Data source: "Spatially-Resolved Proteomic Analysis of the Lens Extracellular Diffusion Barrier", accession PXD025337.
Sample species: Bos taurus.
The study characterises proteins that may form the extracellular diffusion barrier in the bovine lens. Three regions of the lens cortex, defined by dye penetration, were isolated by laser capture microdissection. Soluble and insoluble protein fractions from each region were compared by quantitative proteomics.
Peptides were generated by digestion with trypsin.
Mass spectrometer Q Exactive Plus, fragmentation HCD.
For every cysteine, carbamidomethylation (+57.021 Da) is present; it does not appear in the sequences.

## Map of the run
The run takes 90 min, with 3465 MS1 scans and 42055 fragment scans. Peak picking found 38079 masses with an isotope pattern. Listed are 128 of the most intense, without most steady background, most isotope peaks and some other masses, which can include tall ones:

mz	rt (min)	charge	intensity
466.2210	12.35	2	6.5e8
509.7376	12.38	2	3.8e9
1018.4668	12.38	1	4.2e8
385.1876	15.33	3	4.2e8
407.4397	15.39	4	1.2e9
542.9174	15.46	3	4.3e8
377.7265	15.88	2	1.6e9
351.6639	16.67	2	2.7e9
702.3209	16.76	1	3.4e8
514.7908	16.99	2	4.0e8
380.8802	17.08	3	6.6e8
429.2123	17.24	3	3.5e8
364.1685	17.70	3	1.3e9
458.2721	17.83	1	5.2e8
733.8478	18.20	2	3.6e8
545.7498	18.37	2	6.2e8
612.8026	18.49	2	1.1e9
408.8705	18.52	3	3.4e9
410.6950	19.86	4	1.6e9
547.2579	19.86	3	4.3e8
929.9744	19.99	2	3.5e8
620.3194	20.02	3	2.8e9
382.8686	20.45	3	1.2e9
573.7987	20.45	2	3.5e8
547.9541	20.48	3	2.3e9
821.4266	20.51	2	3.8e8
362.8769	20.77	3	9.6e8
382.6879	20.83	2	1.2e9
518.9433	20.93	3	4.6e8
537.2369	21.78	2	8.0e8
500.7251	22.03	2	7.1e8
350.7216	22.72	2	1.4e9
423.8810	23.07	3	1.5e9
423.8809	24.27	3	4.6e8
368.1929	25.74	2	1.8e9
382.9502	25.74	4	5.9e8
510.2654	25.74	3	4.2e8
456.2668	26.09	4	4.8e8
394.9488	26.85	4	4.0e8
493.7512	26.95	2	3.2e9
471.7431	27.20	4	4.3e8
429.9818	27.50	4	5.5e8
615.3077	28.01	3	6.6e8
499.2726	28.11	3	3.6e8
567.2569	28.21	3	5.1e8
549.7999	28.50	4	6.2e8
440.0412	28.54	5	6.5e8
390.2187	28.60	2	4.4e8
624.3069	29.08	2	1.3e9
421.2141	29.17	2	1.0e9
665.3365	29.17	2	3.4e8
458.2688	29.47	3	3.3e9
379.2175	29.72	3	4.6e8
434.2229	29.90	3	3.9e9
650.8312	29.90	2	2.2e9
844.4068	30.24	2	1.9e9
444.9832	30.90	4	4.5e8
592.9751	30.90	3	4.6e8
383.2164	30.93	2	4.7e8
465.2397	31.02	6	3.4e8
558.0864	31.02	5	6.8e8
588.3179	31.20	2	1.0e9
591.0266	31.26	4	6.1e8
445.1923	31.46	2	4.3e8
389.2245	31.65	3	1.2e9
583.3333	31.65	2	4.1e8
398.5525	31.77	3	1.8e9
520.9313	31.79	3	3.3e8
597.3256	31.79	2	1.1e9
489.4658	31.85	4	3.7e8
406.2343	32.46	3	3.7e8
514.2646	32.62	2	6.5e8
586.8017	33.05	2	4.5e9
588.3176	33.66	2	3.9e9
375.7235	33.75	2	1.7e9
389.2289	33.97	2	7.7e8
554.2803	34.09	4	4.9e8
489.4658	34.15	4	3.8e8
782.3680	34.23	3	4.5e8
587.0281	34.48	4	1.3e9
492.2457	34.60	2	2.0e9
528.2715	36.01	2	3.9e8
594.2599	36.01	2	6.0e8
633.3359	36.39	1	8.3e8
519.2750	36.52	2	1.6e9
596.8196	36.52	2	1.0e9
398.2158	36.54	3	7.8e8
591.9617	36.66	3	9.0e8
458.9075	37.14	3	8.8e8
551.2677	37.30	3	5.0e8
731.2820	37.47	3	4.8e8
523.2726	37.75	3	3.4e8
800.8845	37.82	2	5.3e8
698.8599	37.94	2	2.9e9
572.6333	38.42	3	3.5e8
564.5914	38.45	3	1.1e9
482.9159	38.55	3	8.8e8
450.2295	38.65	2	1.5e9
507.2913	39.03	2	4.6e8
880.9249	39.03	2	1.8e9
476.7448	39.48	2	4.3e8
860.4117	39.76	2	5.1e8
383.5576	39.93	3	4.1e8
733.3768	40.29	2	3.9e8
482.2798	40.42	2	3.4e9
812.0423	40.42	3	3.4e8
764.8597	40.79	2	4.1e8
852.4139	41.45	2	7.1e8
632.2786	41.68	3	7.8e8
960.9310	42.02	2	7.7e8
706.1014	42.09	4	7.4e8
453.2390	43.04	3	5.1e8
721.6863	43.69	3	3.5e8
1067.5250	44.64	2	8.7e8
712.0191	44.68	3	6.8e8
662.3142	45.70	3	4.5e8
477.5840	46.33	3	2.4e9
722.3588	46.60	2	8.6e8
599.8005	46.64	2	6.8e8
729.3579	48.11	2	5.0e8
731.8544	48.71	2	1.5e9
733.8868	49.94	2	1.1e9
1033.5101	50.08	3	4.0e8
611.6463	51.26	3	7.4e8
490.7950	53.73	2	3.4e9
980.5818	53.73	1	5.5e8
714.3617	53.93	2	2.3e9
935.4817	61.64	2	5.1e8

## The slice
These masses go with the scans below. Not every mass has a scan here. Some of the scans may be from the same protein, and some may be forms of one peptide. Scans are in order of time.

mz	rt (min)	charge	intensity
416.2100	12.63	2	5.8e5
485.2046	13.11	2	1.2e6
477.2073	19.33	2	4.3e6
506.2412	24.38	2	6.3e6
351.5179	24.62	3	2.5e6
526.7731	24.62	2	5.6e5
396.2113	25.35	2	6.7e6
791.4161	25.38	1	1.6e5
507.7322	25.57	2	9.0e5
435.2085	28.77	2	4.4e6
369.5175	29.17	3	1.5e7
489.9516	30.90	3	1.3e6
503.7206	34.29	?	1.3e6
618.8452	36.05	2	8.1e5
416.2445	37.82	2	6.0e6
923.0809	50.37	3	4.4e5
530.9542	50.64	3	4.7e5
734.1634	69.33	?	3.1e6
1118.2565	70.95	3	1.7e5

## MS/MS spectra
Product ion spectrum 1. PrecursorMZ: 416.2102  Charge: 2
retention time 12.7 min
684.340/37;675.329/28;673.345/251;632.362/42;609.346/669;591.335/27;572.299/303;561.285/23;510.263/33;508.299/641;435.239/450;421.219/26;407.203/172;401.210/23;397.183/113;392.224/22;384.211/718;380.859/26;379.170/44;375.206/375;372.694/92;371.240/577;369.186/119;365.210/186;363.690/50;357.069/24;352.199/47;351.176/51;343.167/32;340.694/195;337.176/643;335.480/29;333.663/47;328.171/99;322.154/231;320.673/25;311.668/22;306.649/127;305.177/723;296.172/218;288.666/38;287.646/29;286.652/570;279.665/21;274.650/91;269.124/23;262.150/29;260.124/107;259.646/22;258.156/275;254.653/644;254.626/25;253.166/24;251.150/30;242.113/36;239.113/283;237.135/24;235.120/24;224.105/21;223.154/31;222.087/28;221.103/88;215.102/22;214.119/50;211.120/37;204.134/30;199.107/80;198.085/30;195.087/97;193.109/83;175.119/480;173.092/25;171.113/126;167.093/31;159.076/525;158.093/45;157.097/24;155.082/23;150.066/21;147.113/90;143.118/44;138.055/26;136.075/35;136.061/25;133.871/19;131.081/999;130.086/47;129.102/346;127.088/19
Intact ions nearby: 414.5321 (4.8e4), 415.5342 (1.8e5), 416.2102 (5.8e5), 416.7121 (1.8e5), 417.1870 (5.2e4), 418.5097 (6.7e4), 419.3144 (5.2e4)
Assignments: 175.119: y1+; 322.154: y2+; 435.239: y3+; 572.299: y4+; 286.652: y4++; 673.345: y5+; 337.176: y5++; 372.694: y6++; 159.076: b2+; 260.124: b3+; 397.183: b4+; 510.263: b5+; 158.093: y1-NH3+; 258.156: y2-CH4SO+; 371.240: y3-CH4SO+; 508.299: y4-CH4SO+; 254.653: y4-CH4SO++; 609.346: y5-CH4SO+; 305.177: y5-CH4SO++; 328.171: y5-H2O++; 340.694: y6-CH4SO++; 363.690: y6-H2O++; 242.113: b3-H2O+; 379.170: b4-H2O+; 131.081: a2+; 369.186: a4+; 384.211: p-CH4SO++; 407.203: p-H2O++; 352.199: int(THL)
Peptide: SATHLM[+15.9949]R (99%)

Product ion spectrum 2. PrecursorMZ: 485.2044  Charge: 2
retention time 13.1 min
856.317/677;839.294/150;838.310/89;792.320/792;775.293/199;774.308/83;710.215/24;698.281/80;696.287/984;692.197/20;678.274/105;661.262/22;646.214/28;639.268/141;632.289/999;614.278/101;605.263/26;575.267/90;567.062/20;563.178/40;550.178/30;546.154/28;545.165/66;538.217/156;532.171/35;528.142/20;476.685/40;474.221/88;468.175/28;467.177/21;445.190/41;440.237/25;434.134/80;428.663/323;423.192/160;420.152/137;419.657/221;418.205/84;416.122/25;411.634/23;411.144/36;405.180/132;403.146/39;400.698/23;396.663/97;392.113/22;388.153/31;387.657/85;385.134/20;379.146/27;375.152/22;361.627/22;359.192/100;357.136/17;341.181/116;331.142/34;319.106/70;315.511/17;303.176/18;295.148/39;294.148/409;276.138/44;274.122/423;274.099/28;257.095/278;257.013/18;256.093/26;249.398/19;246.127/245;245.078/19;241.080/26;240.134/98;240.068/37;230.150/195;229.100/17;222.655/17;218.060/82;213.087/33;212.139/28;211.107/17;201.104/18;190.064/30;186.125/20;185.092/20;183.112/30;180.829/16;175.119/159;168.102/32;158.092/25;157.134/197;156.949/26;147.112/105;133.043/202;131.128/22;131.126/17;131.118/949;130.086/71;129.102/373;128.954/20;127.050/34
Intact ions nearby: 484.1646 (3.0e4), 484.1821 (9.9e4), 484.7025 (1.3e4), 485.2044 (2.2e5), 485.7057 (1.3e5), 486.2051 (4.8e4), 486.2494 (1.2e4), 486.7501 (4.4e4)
Assignments: 147.112: y1+; 294.148: y2+; 423.192: y3+; 538.217: y4+; 639.268: y5+; 696.287: y6+; 856.317: y7+; 428.663: y7++; 274.122: b2+; 331.142: b3+; 129.102: y1-H2O+; 130.086: y1-NH3+; 230.150: y2-CH4SO+; 276.138: y2-H2O+; 359.192: y3-CH4SO+; 405.180: y3-H2O+; 474.221: y4-CH4SO+; 575.267: y5-CH4SO+; 632.289: y6-CH4SO+; 678.274: y6-H2O+; 792.320: y7-CH4SO+; 838.310: y7-H2O+; 839.294: y7-NH3+; 396.663: y7-CH4SO++; 419.657: y7-H2O++; 420.152: y7-NH3++; 246.127: a2+; 319.106: int(CGT); 392.113: int(DEM[+15.9949]); 403.146: int(GTDE); 434.134: int(CGTD); 133.043: immonium C(cam)
Peptide: ICGTDEM[+15.9949]K (99%)

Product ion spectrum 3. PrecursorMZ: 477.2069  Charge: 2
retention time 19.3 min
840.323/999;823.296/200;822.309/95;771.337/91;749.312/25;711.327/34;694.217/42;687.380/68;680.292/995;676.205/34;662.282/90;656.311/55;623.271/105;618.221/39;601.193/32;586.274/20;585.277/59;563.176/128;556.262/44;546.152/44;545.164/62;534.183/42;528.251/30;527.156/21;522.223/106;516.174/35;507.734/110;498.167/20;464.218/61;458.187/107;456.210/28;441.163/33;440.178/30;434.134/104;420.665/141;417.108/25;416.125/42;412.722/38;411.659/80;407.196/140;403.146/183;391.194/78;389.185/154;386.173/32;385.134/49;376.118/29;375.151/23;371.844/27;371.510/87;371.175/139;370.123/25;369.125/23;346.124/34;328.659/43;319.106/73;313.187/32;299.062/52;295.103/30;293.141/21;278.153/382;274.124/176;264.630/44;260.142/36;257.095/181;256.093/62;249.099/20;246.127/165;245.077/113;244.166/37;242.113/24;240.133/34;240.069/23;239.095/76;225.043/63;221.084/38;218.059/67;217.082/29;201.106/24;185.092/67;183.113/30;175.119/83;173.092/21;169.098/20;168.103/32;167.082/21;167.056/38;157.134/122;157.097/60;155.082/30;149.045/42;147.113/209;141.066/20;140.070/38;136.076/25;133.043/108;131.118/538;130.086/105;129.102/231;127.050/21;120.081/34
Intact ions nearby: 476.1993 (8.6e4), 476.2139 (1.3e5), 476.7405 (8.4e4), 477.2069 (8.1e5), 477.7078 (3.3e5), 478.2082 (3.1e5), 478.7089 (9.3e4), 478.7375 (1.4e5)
Against scan 2, the neutral mass is about 16.00 Da lighter. Recurring here: scan 2's b2+ and y1+. Moved by the same mass: scan 2's y2+ to 278.153, y3+ to 407.196, y4+ to 522.223, y5+ to 623.271, y6+ to 680.292.
Assignments: 147.113: y1+; 278.153: y2+; 407.196: y3+; 522.223: y4+; 623.271: y5+; 680.292: y6+; 840.323: y7+; 420.665: y7++; 274.124: b2+; 129.102: y1-H2O+; 130.086: y1-NH3+; 260.142: y2-H2O+; 389.185: y3-H2O+; 662.282: y6-H2O+; 822.309: y7-H2O+; 823.296: y7-NH3+; 411.659: y7-H2O++; 246.127: a2+; 217.082: int(TD); 218.059: int(CG); 245.077: int(DE); 319.106: int(CGT); 346.124: int(TDE); 376.118: int(DEM); 403.146: int(GTDE); 434.134: int(CGTD); 133.043: immonium C(cam)
Peptide: ICGTDEMK (99%)

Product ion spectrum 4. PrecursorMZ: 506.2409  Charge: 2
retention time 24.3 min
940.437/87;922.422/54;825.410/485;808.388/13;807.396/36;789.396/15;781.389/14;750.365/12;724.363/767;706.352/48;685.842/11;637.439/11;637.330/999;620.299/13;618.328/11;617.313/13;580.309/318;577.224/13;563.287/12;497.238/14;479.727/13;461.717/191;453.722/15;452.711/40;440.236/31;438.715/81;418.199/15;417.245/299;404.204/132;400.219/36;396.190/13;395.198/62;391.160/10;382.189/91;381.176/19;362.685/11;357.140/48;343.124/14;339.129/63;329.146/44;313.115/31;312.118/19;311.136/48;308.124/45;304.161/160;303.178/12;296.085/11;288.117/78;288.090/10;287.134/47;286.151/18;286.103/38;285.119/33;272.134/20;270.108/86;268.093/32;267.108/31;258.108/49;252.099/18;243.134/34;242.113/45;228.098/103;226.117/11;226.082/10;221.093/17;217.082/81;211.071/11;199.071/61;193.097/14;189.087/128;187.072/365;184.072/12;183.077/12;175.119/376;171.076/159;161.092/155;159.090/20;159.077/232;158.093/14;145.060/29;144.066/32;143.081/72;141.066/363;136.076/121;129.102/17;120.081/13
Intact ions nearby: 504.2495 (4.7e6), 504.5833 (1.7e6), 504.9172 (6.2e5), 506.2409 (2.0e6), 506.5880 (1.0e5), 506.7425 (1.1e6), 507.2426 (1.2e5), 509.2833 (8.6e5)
Assignments: 175.119: y1+; 304.161: y2+; 417.245: y3+; 580.309: y4+; 637.330: y5+; 724.363: y6+; 362.685: y6++; 825.410: y7+; 940.437: y8+; 187.072: b2+; 288.117: b3+; 158.093: y1-NH3+; 286.151: y2-H2O+; 287.134: y2-NH3+; 400.219: y3-NH3+; 563.287: y4-NH3+; 620.299: y5-NH3+; 706.352: y6-H2O+; 807.396: y7-H2O+; 808.388: y7-NH3+; 404.204: y7-H2O++; 922.422: y8-H2O+; 461.717: y8-H2O++; 270.108: b3-H2O+; 357.140: b4-H2O+; 577.224: b6-H2O+; 159.077: a2+; 497.238: p-H2O++; 145.060: int(SG); 161.092: int(TS-CO); 171.076: int(TS-H2O); 189.087: int(TS); 193.097: int(GY-CO); 199.071: int(DT-H2O); 217.082: int(DT); 221.093: int(GY); 243.134: int(LE); 308.124: int(SGY); 136.076: immonium Y
Peptide: ADTSGYLER (99%)

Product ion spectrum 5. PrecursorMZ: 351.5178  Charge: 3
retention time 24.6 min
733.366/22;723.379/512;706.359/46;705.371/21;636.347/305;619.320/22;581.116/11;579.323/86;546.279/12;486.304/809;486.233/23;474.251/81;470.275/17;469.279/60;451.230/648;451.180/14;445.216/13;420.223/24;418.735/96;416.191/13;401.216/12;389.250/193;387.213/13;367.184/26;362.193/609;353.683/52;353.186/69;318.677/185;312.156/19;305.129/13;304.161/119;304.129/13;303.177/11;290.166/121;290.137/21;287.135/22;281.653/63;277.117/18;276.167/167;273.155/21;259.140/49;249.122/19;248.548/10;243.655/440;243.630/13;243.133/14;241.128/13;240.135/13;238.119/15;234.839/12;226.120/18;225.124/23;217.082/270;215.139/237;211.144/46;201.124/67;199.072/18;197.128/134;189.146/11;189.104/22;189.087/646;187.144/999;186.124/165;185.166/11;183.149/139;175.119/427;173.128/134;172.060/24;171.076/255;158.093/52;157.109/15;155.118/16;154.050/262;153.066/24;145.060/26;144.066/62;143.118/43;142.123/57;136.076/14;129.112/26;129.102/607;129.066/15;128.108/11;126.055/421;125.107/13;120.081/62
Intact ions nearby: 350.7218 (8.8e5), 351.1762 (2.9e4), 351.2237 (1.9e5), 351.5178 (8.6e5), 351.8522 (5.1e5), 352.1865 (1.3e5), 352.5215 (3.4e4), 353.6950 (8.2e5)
Assignments: 175.119: y1+; 304.161: y2+; 451.230: y3+; 226.120: y3++; 579.323: y4+; 290.166: y4++; 636.347: y5+; 318.677: y5++; 723.379: y6+; 362.193: y6++; 418.735: y7++; 217.082: b2+; 157.109: y1-H2O+; 158.093: y1-NH3+; 287.135: y2-NH3+; 281.653: y4-NH3++; 619.320: y5-NH3+; 705.371: y6-H2O+; 706.359: y6-NH3+; 353.186: y6-H2O++; 353.683: y6-NH3++; 474.251: y8-H2O++; 199.072: b2-H2O+; 312.156: b3-H2O+; 189.087: a2+; 145.060: int(SG); 173.128: int(LS-CO); 186.124: int(GK); 201.124: int(LS); 215.139: int(EL-CO); 225.124: int(EL-H2O); 243.133: int(EL); 249.122: int(FE-CO); 273.155: int(SGK); 277.117: int(FE); 420.223: int(SGKF); 120.081: immonium F; 129.112: immonium R
Peptide: SELSGKFER (99%)

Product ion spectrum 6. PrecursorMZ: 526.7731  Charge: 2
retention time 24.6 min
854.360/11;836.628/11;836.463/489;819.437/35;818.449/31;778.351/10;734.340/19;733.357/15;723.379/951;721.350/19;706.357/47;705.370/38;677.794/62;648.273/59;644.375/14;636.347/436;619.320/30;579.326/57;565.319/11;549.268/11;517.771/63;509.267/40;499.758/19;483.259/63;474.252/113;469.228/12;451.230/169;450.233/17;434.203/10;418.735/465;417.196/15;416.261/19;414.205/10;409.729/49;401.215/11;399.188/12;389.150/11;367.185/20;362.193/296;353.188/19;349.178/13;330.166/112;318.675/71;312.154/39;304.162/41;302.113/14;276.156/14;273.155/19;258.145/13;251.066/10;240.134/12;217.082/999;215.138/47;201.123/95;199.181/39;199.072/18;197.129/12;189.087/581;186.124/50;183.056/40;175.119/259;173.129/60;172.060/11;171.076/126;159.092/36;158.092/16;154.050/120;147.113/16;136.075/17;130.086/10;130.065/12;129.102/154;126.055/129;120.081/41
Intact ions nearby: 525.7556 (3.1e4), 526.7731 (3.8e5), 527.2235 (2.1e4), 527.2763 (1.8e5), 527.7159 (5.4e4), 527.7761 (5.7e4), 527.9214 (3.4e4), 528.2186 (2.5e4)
The same neutral mass as scan 5, at another charge and at about the same time. Shared peaks include scan 5's y2+, y3+, y4+, y5+, y5++, y6+, y6++ and y7++.
Assignments: 175.119: y1+; 304.162: y2+; 451.230: y3+; 579.326: y4+; 636.347: y5+; 318.675: y5++; 723.379: y6+; 362.193: y6++; 836.463: y7+; 418.735: y7++; 483.259: y8++; 217.082: b2+; 330.166: b3+; 417.196: b4+; 158.092: y1-NH3+; 434.203: y3-NH3+; 619.320: y5-NH3+; 705.370: y6-H2O+; 706.357: y6-NH3+; 353.188: y6-H2O++; 818.449: y7-H2O+; 819.437: y7-NH3+; 409.729: y7-H2O++; 474.252: y8-H2O++; 199.072: b2-H2O+; 312.154: b3-H2O+; 399.188: b4-H2O+; 189.087: a2+; 517.771: p-H2O++; 173.129: int(LS-CO); 186.124: int(GK); 201.123: int(LS); 240.134: int(LSG-H2O); 258.145: int(LSG); 273.155: int(SGK); 120.081: immonium F
Peptide: SELSGKFER (99%)

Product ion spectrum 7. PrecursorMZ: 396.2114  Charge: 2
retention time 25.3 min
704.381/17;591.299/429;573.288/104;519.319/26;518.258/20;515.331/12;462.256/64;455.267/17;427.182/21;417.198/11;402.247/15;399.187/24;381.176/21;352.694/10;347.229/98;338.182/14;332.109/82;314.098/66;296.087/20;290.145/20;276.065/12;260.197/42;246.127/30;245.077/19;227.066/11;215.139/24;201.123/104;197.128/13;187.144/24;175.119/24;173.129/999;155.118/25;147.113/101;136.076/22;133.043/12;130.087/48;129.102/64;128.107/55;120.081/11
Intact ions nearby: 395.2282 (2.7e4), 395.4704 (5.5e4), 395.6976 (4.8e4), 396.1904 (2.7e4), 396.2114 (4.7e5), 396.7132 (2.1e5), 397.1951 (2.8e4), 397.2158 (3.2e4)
Assignments: 147.113: y1+; 260.197: y2+; 347.229: y3+; 462.256: y4+; 591.299: y5+; 704.381: y6+; 352.694: y6++; 201.123: b2+; 129.102: y1-H2O+; 130.087: y1-NH3+; 573.288: y5-H2O+; 427.182: b4-H2O+; 173.129: a2+; 227.066: int(ED-H2O); 245.077: int(ED); 314.098: int(EDS-H2O); 332.109: int(EDS)
Peptide: SIEDSIK (99%)

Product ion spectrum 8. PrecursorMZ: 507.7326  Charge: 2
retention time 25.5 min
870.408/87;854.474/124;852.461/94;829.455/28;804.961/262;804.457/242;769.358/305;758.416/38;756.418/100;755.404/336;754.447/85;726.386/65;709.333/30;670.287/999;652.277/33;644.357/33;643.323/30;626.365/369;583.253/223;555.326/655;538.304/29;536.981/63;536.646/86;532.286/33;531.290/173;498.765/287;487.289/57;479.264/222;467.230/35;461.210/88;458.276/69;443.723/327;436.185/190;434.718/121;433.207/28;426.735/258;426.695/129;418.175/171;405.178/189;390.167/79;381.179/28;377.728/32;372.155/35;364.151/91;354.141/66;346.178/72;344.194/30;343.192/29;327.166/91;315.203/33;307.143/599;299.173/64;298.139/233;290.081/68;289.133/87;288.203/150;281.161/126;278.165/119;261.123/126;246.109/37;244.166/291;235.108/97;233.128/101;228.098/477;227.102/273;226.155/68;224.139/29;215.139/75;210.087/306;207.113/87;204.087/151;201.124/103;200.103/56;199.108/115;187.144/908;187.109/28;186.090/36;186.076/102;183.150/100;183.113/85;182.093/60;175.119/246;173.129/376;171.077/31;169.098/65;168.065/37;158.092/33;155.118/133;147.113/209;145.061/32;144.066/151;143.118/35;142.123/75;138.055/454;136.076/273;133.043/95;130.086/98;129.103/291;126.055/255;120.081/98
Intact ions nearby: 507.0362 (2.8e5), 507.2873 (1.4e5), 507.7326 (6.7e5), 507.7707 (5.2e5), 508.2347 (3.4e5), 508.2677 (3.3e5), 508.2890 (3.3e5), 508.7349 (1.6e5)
Assignments: 147.113: y1+; 307.143: y2+; 436.185: y3+; 583.253: y4+; 670.287: y5+; 769.358: y6+; 870.408: y7+; 145.061: b2+; 246.109: b3+; 129.103: y1-H2O+; 130.086: y1-NH3+; 289.133: y2-H2O+; 418.175: y3-H2O+; 652.277: y5-H2O+; 426.695: y7-H2O++; 228.098: b3-H2O+; 327.166: b4-H2O+; 364.151: int(SFE); 120.081: immonium F; 133.043: immonium C(cam)
Peptide: GSTVSFECK (99%)

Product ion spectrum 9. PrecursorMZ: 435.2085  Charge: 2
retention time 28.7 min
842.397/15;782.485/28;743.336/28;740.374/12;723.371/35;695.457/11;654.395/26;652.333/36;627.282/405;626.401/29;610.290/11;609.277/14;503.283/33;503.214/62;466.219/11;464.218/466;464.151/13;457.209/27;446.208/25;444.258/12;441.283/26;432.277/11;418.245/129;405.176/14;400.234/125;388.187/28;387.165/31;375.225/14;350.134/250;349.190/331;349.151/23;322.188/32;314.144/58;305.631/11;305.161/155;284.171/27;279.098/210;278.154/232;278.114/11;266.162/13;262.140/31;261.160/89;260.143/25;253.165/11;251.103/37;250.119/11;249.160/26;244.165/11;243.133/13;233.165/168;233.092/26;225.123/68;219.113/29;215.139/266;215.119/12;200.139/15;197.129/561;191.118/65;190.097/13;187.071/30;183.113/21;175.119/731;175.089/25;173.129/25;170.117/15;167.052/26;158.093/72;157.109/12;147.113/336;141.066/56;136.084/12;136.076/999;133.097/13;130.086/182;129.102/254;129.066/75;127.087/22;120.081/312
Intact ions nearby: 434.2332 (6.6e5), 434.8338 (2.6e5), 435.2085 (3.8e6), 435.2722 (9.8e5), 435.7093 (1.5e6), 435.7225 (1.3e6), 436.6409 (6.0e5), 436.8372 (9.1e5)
Assignments: 147.113: y1+; 278.154: y2+; 349.190: y3+; 464.218: y4+; 627.282: y5+; 314.144: y5++; 243.133: b2+; 129.102: y1-H2O+; 130.086: y1-NH3+; 260.143: y2-H2O+; 446.208: y4-H2O+; 609.277: y5-H2O+; 305.631: y5-NH3++; 225.123: b2-H2O+; 388.187: b3-H2O+; 503.214: b4-H2O+; 215.139: a2+; 187.071: int(DA); 251.103: int(YD-CO); 279.098: int(YD); 350.134: int(YDA); 136.076: immonium Y
Peptide: ELYDAMK (99%)

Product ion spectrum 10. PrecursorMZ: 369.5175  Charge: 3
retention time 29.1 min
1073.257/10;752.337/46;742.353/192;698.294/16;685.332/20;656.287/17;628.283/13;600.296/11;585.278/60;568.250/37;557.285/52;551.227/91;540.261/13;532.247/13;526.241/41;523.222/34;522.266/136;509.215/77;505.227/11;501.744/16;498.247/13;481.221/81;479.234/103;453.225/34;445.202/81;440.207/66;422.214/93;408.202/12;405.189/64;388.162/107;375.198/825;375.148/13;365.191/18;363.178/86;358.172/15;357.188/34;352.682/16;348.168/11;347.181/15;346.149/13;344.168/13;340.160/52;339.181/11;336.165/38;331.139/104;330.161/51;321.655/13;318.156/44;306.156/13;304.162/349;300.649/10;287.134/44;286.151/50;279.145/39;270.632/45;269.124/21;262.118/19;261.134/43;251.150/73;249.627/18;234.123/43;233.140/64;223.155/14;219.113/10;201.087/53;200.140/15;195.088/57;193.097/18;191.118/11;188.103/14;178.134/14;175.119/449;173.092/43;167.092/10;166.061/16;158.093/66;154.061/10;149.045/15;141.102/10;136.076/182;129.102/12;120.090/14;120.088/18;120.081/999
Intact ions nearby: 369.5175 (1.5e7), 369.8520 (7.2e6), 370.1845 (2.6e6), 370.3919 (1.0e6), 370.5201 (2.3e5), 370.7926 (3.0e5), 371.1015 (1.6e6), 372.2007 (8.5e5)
Assignments: 175.119: y1+; 304.162: y2+; 375.198: y3+; 188.103: y3++; 522.266: y4+; 685.332: y5+; 742.353: y6+; 440.207: y7++; 365.191: b3+; 422.214: b4+; 585.278: b5+; 158.093: y1-NH3+; 286.151: y2-H2O+; 287.134: y2-NH3+; 357.188: y3-H2O+; 358.172: y3-NH3+; 347.181: b3-H2O+; 348.168: b3-NH3+; 405.189: b4-NH3+; 568.250: b5-NH3+; 200.140: a2+; 557.285: a5+; 167.092: int(HG-CO); 173.092: int(AE-CO); 191.118: int(FA-CO); 195.088: int(HG); 201.087: int(AE); 219.113: int(FA); 223.155: int(LH-CO); 251.150: int(LH); 120.081: immonium F; 136.076: immonium Y
Peptide: NLHGYFAER (99%)

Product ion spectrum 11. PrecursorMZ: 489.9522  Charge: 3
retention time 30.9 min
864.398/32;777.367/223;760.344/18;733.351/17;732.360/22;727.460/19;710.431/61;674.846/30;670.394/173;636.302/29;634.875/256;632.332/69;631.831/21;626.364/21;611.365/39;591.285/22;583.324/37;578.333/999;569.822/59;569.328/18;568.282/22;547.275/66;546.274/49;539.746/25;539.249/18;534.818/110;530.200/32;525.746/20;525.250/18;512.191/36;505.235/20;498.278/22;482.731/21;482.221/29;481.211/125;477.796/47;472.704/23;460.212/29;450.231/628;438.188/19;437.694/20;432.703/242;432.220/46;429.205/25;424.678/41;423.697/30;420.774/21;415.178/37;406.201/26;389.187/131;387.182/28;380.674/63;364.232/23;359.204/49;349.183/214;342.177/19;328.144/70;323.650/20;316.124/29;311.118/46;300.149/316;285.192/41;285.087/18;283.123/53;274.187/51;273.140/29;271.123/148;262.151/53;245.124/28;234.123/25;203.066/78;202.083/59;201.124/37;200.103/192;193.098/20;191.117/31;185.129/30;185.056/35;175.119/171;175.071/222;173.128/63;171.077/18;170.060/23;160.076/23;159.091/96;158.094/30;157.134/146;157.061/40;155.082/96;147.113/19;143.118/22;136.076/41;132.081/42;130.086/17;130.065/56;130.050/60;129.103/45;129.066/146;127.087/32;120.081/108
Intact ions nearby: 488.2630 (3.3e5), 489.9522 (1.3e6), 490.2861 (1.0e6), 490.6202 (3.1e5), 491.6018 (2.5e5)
Assignments: 175.119: y1+; 262.151: y2+; 359.204: y3+; 727.460: y6+; 364.232: y6++; 420.774: y7++; 477.796: y8++; 534.818: y9++; 578.333: y10++; 634.875: y11++; 670.394: y12++; 129.066: b2+; 200.103: b3+; 158.094: y1-NH3+; 245.124: y2-NH3+; 342.177: y3-NH3+; 498.278: y4-NH3+; 611.365: y5-NH3+; 710.431: y6-NH3+; 569.328: y10-H2O++; 569.822: y10-NH3++; 626.364: y11-NH3++; 316.124: int(SNN)
Peptide: GAAISNNIVIRPSR (99%)

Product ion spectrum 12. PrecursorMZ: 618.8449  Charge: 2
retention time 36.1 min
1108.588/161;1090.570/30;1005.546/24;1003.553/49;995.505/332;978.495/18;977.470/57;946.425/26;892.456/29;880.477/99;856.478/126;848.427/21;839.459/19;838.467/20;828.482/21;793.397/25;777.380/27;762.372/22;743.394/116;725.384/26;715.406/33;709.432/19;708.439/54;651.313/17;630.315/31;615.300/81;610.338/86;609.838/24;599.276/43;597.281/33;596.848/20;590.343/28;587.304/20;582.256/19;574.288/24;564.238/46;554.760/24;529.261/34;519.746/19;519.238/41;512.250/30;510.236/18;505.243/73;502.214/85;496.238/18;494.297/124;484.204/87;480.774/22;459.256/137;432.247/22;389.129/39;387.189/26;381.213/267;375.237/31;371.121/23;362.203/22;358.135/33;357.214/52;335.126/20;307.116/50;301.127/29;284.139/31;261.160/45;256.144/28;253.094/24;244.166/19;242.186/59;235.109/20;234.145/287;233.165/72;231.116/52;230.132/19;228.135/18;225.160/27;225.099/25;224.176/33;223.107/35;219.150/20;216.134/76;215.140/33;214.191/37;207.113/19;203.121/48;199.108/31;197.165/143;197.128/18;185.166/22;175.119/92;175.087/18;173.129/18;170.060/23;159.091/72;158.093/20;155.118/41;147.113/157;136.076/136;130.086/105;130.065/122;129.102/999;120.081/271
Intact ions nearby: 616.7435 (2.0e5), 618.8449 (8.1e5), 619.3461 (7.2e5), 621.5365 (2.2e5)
Assignments: 147.113: y1+; 234.145: y2+; 381.213: y3+; 494.297: y4+; 880.477: y8+; 995.505: y9+; 1108.588: y10+; 242.186: b2+; 357.214: b3+; 529.261: b5+; 630.315: b6+; 743.394: b7+; 856.478: b8+; 1003.553: b9+; 1090.570: b10+; 129.102: y1-H2O+; 130.086: y1-NH3+; 216.134: y2-H2O+; 224.176: b2-H2O+; 225.160: b2-NH3+; 725.384: b7-H2O+; 838.467: b8-H2O+; 214.191: a2+; 828.482: a8+; 609.838: p-H2O++; 610.338: p-NH3++; 197.128: int(TI-H2O); 207.113: int(FS-CO); 215.140: int(TI); 233.165: int(IF-CO); 235.109: int(FS); 261.160: int(IF); 387.189: int(GDTI); 389.129: int(DGDT); 120.081: immonium F
Peptide: KIDGDTIIFSK (99%)

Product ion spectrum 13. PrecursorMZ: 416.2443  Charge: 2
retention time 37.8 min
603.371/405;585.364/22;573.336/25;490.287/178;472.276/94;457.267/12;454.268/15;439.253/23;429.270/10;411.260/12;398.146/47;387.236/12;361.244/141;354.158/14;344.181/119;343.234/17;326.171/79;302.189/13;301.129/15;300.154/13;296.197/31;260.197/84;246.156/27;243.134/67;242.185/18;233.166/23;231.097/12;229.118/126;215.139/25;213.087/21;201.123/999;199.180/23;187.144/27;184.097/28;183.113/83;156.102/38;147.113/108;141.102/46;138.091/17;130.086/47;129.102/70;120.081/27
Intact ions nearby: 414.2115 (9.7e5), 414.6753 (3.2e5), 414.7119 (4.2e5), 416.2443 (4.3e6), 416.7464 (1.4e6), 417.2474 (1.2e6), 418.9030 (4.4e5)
Assignments: 147.113: y1+; 260.197: y2+; 361.244: y3+; 490.287: y4+; 603.371: y5+; 302.189: y5++; 229.118: b2+; 129.102: y1-H2O+; 130.086: y1-NH3+; 242.185: y2-H2O+; 343.234: y3-H2O+; 472.276: y4-H2O+; 585.364: y5-H2O+; 201.123: a2+; 187.144: int(TL-CO); 213.087: int(ET-H2O); 215.139: int(TL); 231.097: int(ET); 243.134: int(IE); 326.171: int(IET-H2O); 344.181: int(IET); 457.267: int(LIET)
Peptide: DLIETLK (99%)

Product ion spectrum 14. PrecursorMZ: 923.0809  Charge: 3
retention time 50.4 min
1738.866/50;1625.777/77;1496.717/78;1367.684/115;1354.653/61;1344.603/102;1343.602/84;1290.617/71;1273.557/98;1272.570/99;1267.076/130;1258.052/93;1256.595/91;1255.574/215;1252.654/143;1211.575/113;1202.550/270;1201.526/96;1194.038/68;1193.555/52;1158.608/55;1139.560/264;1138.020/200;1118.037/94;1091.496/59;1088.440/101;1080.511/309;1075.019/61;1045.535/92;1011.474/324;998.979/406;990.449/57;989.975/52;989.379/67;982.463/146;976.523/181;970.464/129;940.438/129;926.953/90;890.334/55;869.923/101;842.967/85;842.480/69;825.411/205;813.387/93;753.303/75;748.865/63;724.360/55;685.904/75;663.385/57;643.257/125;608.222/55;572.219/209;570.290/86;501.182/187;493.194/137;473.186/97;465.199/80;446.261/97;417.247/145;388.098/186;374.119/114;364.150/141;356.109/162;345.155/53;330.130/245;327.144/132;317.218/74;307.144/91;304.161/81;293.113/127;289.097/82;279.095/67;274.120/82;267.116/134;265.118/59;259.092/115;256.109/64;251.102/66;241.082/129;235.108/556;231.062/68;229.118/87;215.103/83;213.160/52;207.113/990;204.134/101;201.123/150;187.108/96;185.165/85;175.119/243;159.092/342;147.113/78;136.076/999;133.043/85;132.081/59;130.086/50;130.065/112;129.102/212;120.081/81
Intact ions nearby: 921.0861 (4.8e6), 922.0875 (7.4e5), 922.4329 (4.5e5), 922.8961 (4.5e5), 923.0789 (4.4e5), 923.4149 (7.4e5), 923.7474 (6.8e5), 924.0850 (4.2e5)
Relative to scan 4, this peptide measures about 1755.75 Da heavier. Recurring here: scan 4's y1+, y2+, y3+, y6+, y7+ and y8+.
Assignments: 175.119: y1+; 304.161: y2+; 417.247: y3+; 724.360: y6+; 825.411: y7+; 940.438: y8+; 1011.474: y9+; 1139.560: y10+; 570.290: y10++; 1252.654: y11+; 1367.684: y12+; 1496.717: y13+; 748.865: y13++; 1625.777: y14+; 813.387: y14++; 1738.866: y15+; 869.923: y15++; 926.953: y16++; 970.464: y17++; 998.979: y18++; 1080.511: y19++; 1138.020: y20++; 1202.550: y21++; 1267.076: y22++; 235.108: b2+; 364.150: b3+; 493.194: b4+; 608.222: b5+; 989.975: y18-H2O++; 1193.555: y21-H2O++; 1194.038: y21-NH3++; 1258.052: y22-H2O++; 207.113: a2+; 465.199: a4+; 201.123: int(DI-CO); 229.118: int(DI); 241.082: int(EE-H2O); 251.102: int(DY-CO); 259.092: int(EE); 265.118: int(YE-CO); 279.095: int(DY); 293.113: int(YE); 356.109: int(EED-H2O); 374.119: int(EED); 136.076: immonium Y
Peptide: AYEEDYGSNLEEDIKADTSGYLER (99%)

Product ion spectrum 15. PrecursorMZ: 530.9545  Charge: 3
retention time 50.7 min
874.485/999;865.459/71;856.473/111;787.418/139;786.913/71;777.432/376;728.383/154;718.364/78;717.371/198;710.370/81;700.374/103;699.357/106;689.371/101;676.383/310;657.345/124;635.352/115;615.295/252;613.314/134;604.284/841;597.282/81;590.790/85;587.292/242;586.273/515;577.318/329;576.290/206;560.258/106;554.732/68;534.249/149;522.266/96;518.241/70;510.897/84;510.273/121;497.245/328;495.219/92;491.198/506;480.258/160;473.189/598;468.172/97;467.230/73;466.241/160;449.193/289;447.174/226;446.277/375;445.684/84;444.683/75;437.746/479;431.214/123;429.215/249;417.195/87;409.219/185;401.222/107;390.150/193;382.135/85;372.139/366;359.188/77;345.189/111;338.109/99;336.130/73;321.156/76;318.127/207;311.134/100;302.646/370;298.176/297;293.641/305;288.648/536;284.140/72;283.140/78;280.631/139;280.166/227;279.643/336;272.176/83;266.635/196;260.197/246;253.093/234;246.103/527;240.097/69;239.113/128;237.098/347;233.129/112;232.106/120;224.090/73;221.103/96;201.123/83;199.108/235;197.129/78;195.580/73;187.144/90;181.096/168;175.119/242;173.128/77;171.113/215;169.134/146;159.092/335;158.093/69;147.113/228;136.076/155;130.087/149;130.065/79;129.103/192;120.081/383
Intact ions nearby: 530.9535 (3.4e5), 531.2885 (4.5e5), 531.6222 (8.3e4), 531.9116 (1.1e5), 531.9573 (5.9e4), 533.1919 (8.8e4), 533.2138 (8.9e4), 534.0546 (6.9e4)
Assignments: 147.113: y1+; 260.197: y2+; 446.277: y3+; 577.318: y4+; 676.383: y5+; 777.432: y6+; 874.485: y7+; 437.746: y7++; 253.093: b2+; 390.150: b3+; 195.580: b3++; 491.198: b4+; 246.103: b4++; 604.284: b5+; 302.646: b5++; 717.371: b6+; 359.188: b6++; 129.103: y1-H2O+; 130.087: y1-NH3+; 856.473: y7-H2O+; 372.139: b3-H2O+; 473.189: b4-H2O+; 237.098: b4-H2O++; 586.273: b5-H2O+; 293.641: b5-H2O++; 699.357: b6-H2O+; 576.290: a5+; 689.371: a6+; 171.113: int(PT-CO); 173.128: int(TV-CO); 181.096: int(PT-H2O); 199.108: int(PT); 201.123: int(TV); 221.103: int(HT-H2O); 239.113: int(HT); 280.166: int(PTV-H2O); 298.176: int(PTV); 318.127: int(MW); 417.195: int(VMW); 429.215: int(PTVM); 431.214: int(MWL); 518.241: int(TVMW); 615.295: int(PTVMW); 728.383: int(PTVMWL); 159.092: immonium W
Peptide: HDHTLIPTVMWLK (99%)

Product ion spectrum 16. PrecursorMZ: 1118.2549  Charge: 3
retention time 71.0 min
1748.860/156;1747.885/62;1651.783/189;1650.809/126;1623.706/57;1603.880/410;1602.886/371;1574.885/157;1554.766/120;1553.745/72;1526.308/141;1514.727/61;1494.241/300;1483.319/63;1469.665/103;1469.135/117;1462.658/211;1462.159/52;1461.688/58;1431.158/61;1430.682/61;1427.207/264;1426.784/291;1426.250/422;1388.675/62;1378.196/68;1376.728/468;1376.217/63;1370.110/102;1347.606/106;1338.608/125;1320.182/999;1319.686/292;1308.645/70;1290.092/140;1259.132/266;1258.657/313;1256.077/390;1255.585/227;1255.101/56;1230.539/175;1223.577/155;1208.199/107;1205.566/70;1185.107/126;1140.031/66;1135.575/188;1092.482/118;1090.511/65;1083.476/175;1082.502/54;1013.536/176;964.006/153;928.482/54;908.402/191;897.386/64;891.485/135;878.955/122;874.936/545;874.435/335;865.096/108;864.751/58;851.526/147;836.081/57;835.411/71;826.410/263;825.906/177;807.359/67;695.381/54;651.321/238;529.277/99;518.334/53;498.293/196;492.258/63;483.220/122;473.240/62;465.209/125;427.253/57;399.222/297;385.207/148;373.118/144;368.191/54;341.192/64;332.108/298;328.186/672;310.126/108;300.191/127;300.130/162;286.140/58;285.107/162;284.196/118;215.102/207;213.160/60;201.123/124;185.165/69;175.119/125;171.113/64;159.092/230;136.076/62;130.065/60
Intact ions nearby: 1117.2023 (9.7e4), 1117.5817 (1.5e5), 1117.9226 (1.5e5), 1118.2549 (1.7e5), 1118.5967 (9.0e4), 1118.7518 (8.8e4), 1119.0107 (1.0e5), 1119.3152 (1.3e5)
Assignments: 175.119: y1+; 651.321: y5+; 897.386: y7+; 1083.476: y8+; 1230.539: y9+; 1553.745: y12+; 1650.809: y13+; 825.906: y13++; 874.435: y14++; 1376.217: y23++; 300.130: b3+; 1319.686: b12+; 1602.886: b15+; 483.220: b5-NH3+; 695.381: b7-NH3+; 1574.885: a15+; 159.092: immonium W; 826.410: y13++ 13C; 874.936: y14++ 13C; 1376.728: y23++ 13C; 1603.880: b15+ 13C
Peptide: NGQSLVLPCRPPIGLPPPIIFWMDNSFQR picked at isotope +3 (85%)

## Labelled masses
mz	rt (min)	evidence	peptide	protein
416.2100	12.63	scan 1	SATHLM[+15.9949]R	ANXA8
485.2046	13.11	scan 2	ICGTDEM[+15.9949]K	ANXA8
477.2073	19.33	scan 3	ICGTDEMK	ANXA8
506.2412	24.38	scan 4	ADTSGYLER	ANXA8
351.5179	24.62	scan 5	SELSGKFER	ANXA8
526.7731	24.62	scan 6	SELSGKFER	ANXA8
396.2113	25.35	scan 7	SIEDSIK	ANXA8
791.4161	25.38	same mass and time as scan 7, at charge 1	SIEDSIK	ANXA8
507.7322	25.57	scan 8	GSTVSFECK	NRCAM
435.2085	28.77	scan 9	ELYDAMK	ANXA8
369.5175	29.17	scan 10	NLHGYFAER	ANXA8
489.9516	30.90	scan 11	GAAISNNIVIRPSR	NRCAM
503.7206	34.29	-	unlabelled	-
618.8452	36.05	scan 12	KIDGDTIIFSK	NRCAM
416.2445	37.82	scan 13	DLIETLK	ANXA8
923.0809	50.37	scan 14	AYEEDYGSNLEEDIKADTSGYLER	ANXA8
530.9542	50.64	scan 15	HDHTLIPTVMWLK	NRCAM
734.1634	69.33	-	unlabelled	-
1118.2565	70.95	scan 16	NGQSLVLPCRPPIGLPPPIIFWMDNSFQR picked at isotope +3	NRCAM

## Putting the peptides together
- Scans 1, 2, 3, 4, 5, 6, 7, 9, 10, 13 and 14: 9 peptides of Annexin A8 (ANXA8, Q95L54). These scans cover residues 70-85, 101-107, 134-157, 193-200, 209-215, 227-233 and 253-261 of its 327 residues.
- Scans 8, 11, 12, 15 and 16: 5 peptides of Neuronal cell adhesion molecule (NRCAM, A0A3Q1M3L7). These scans cover residues 124-137, 153-181, 405-415, 554-562 and 565-577 of its 1195 residues.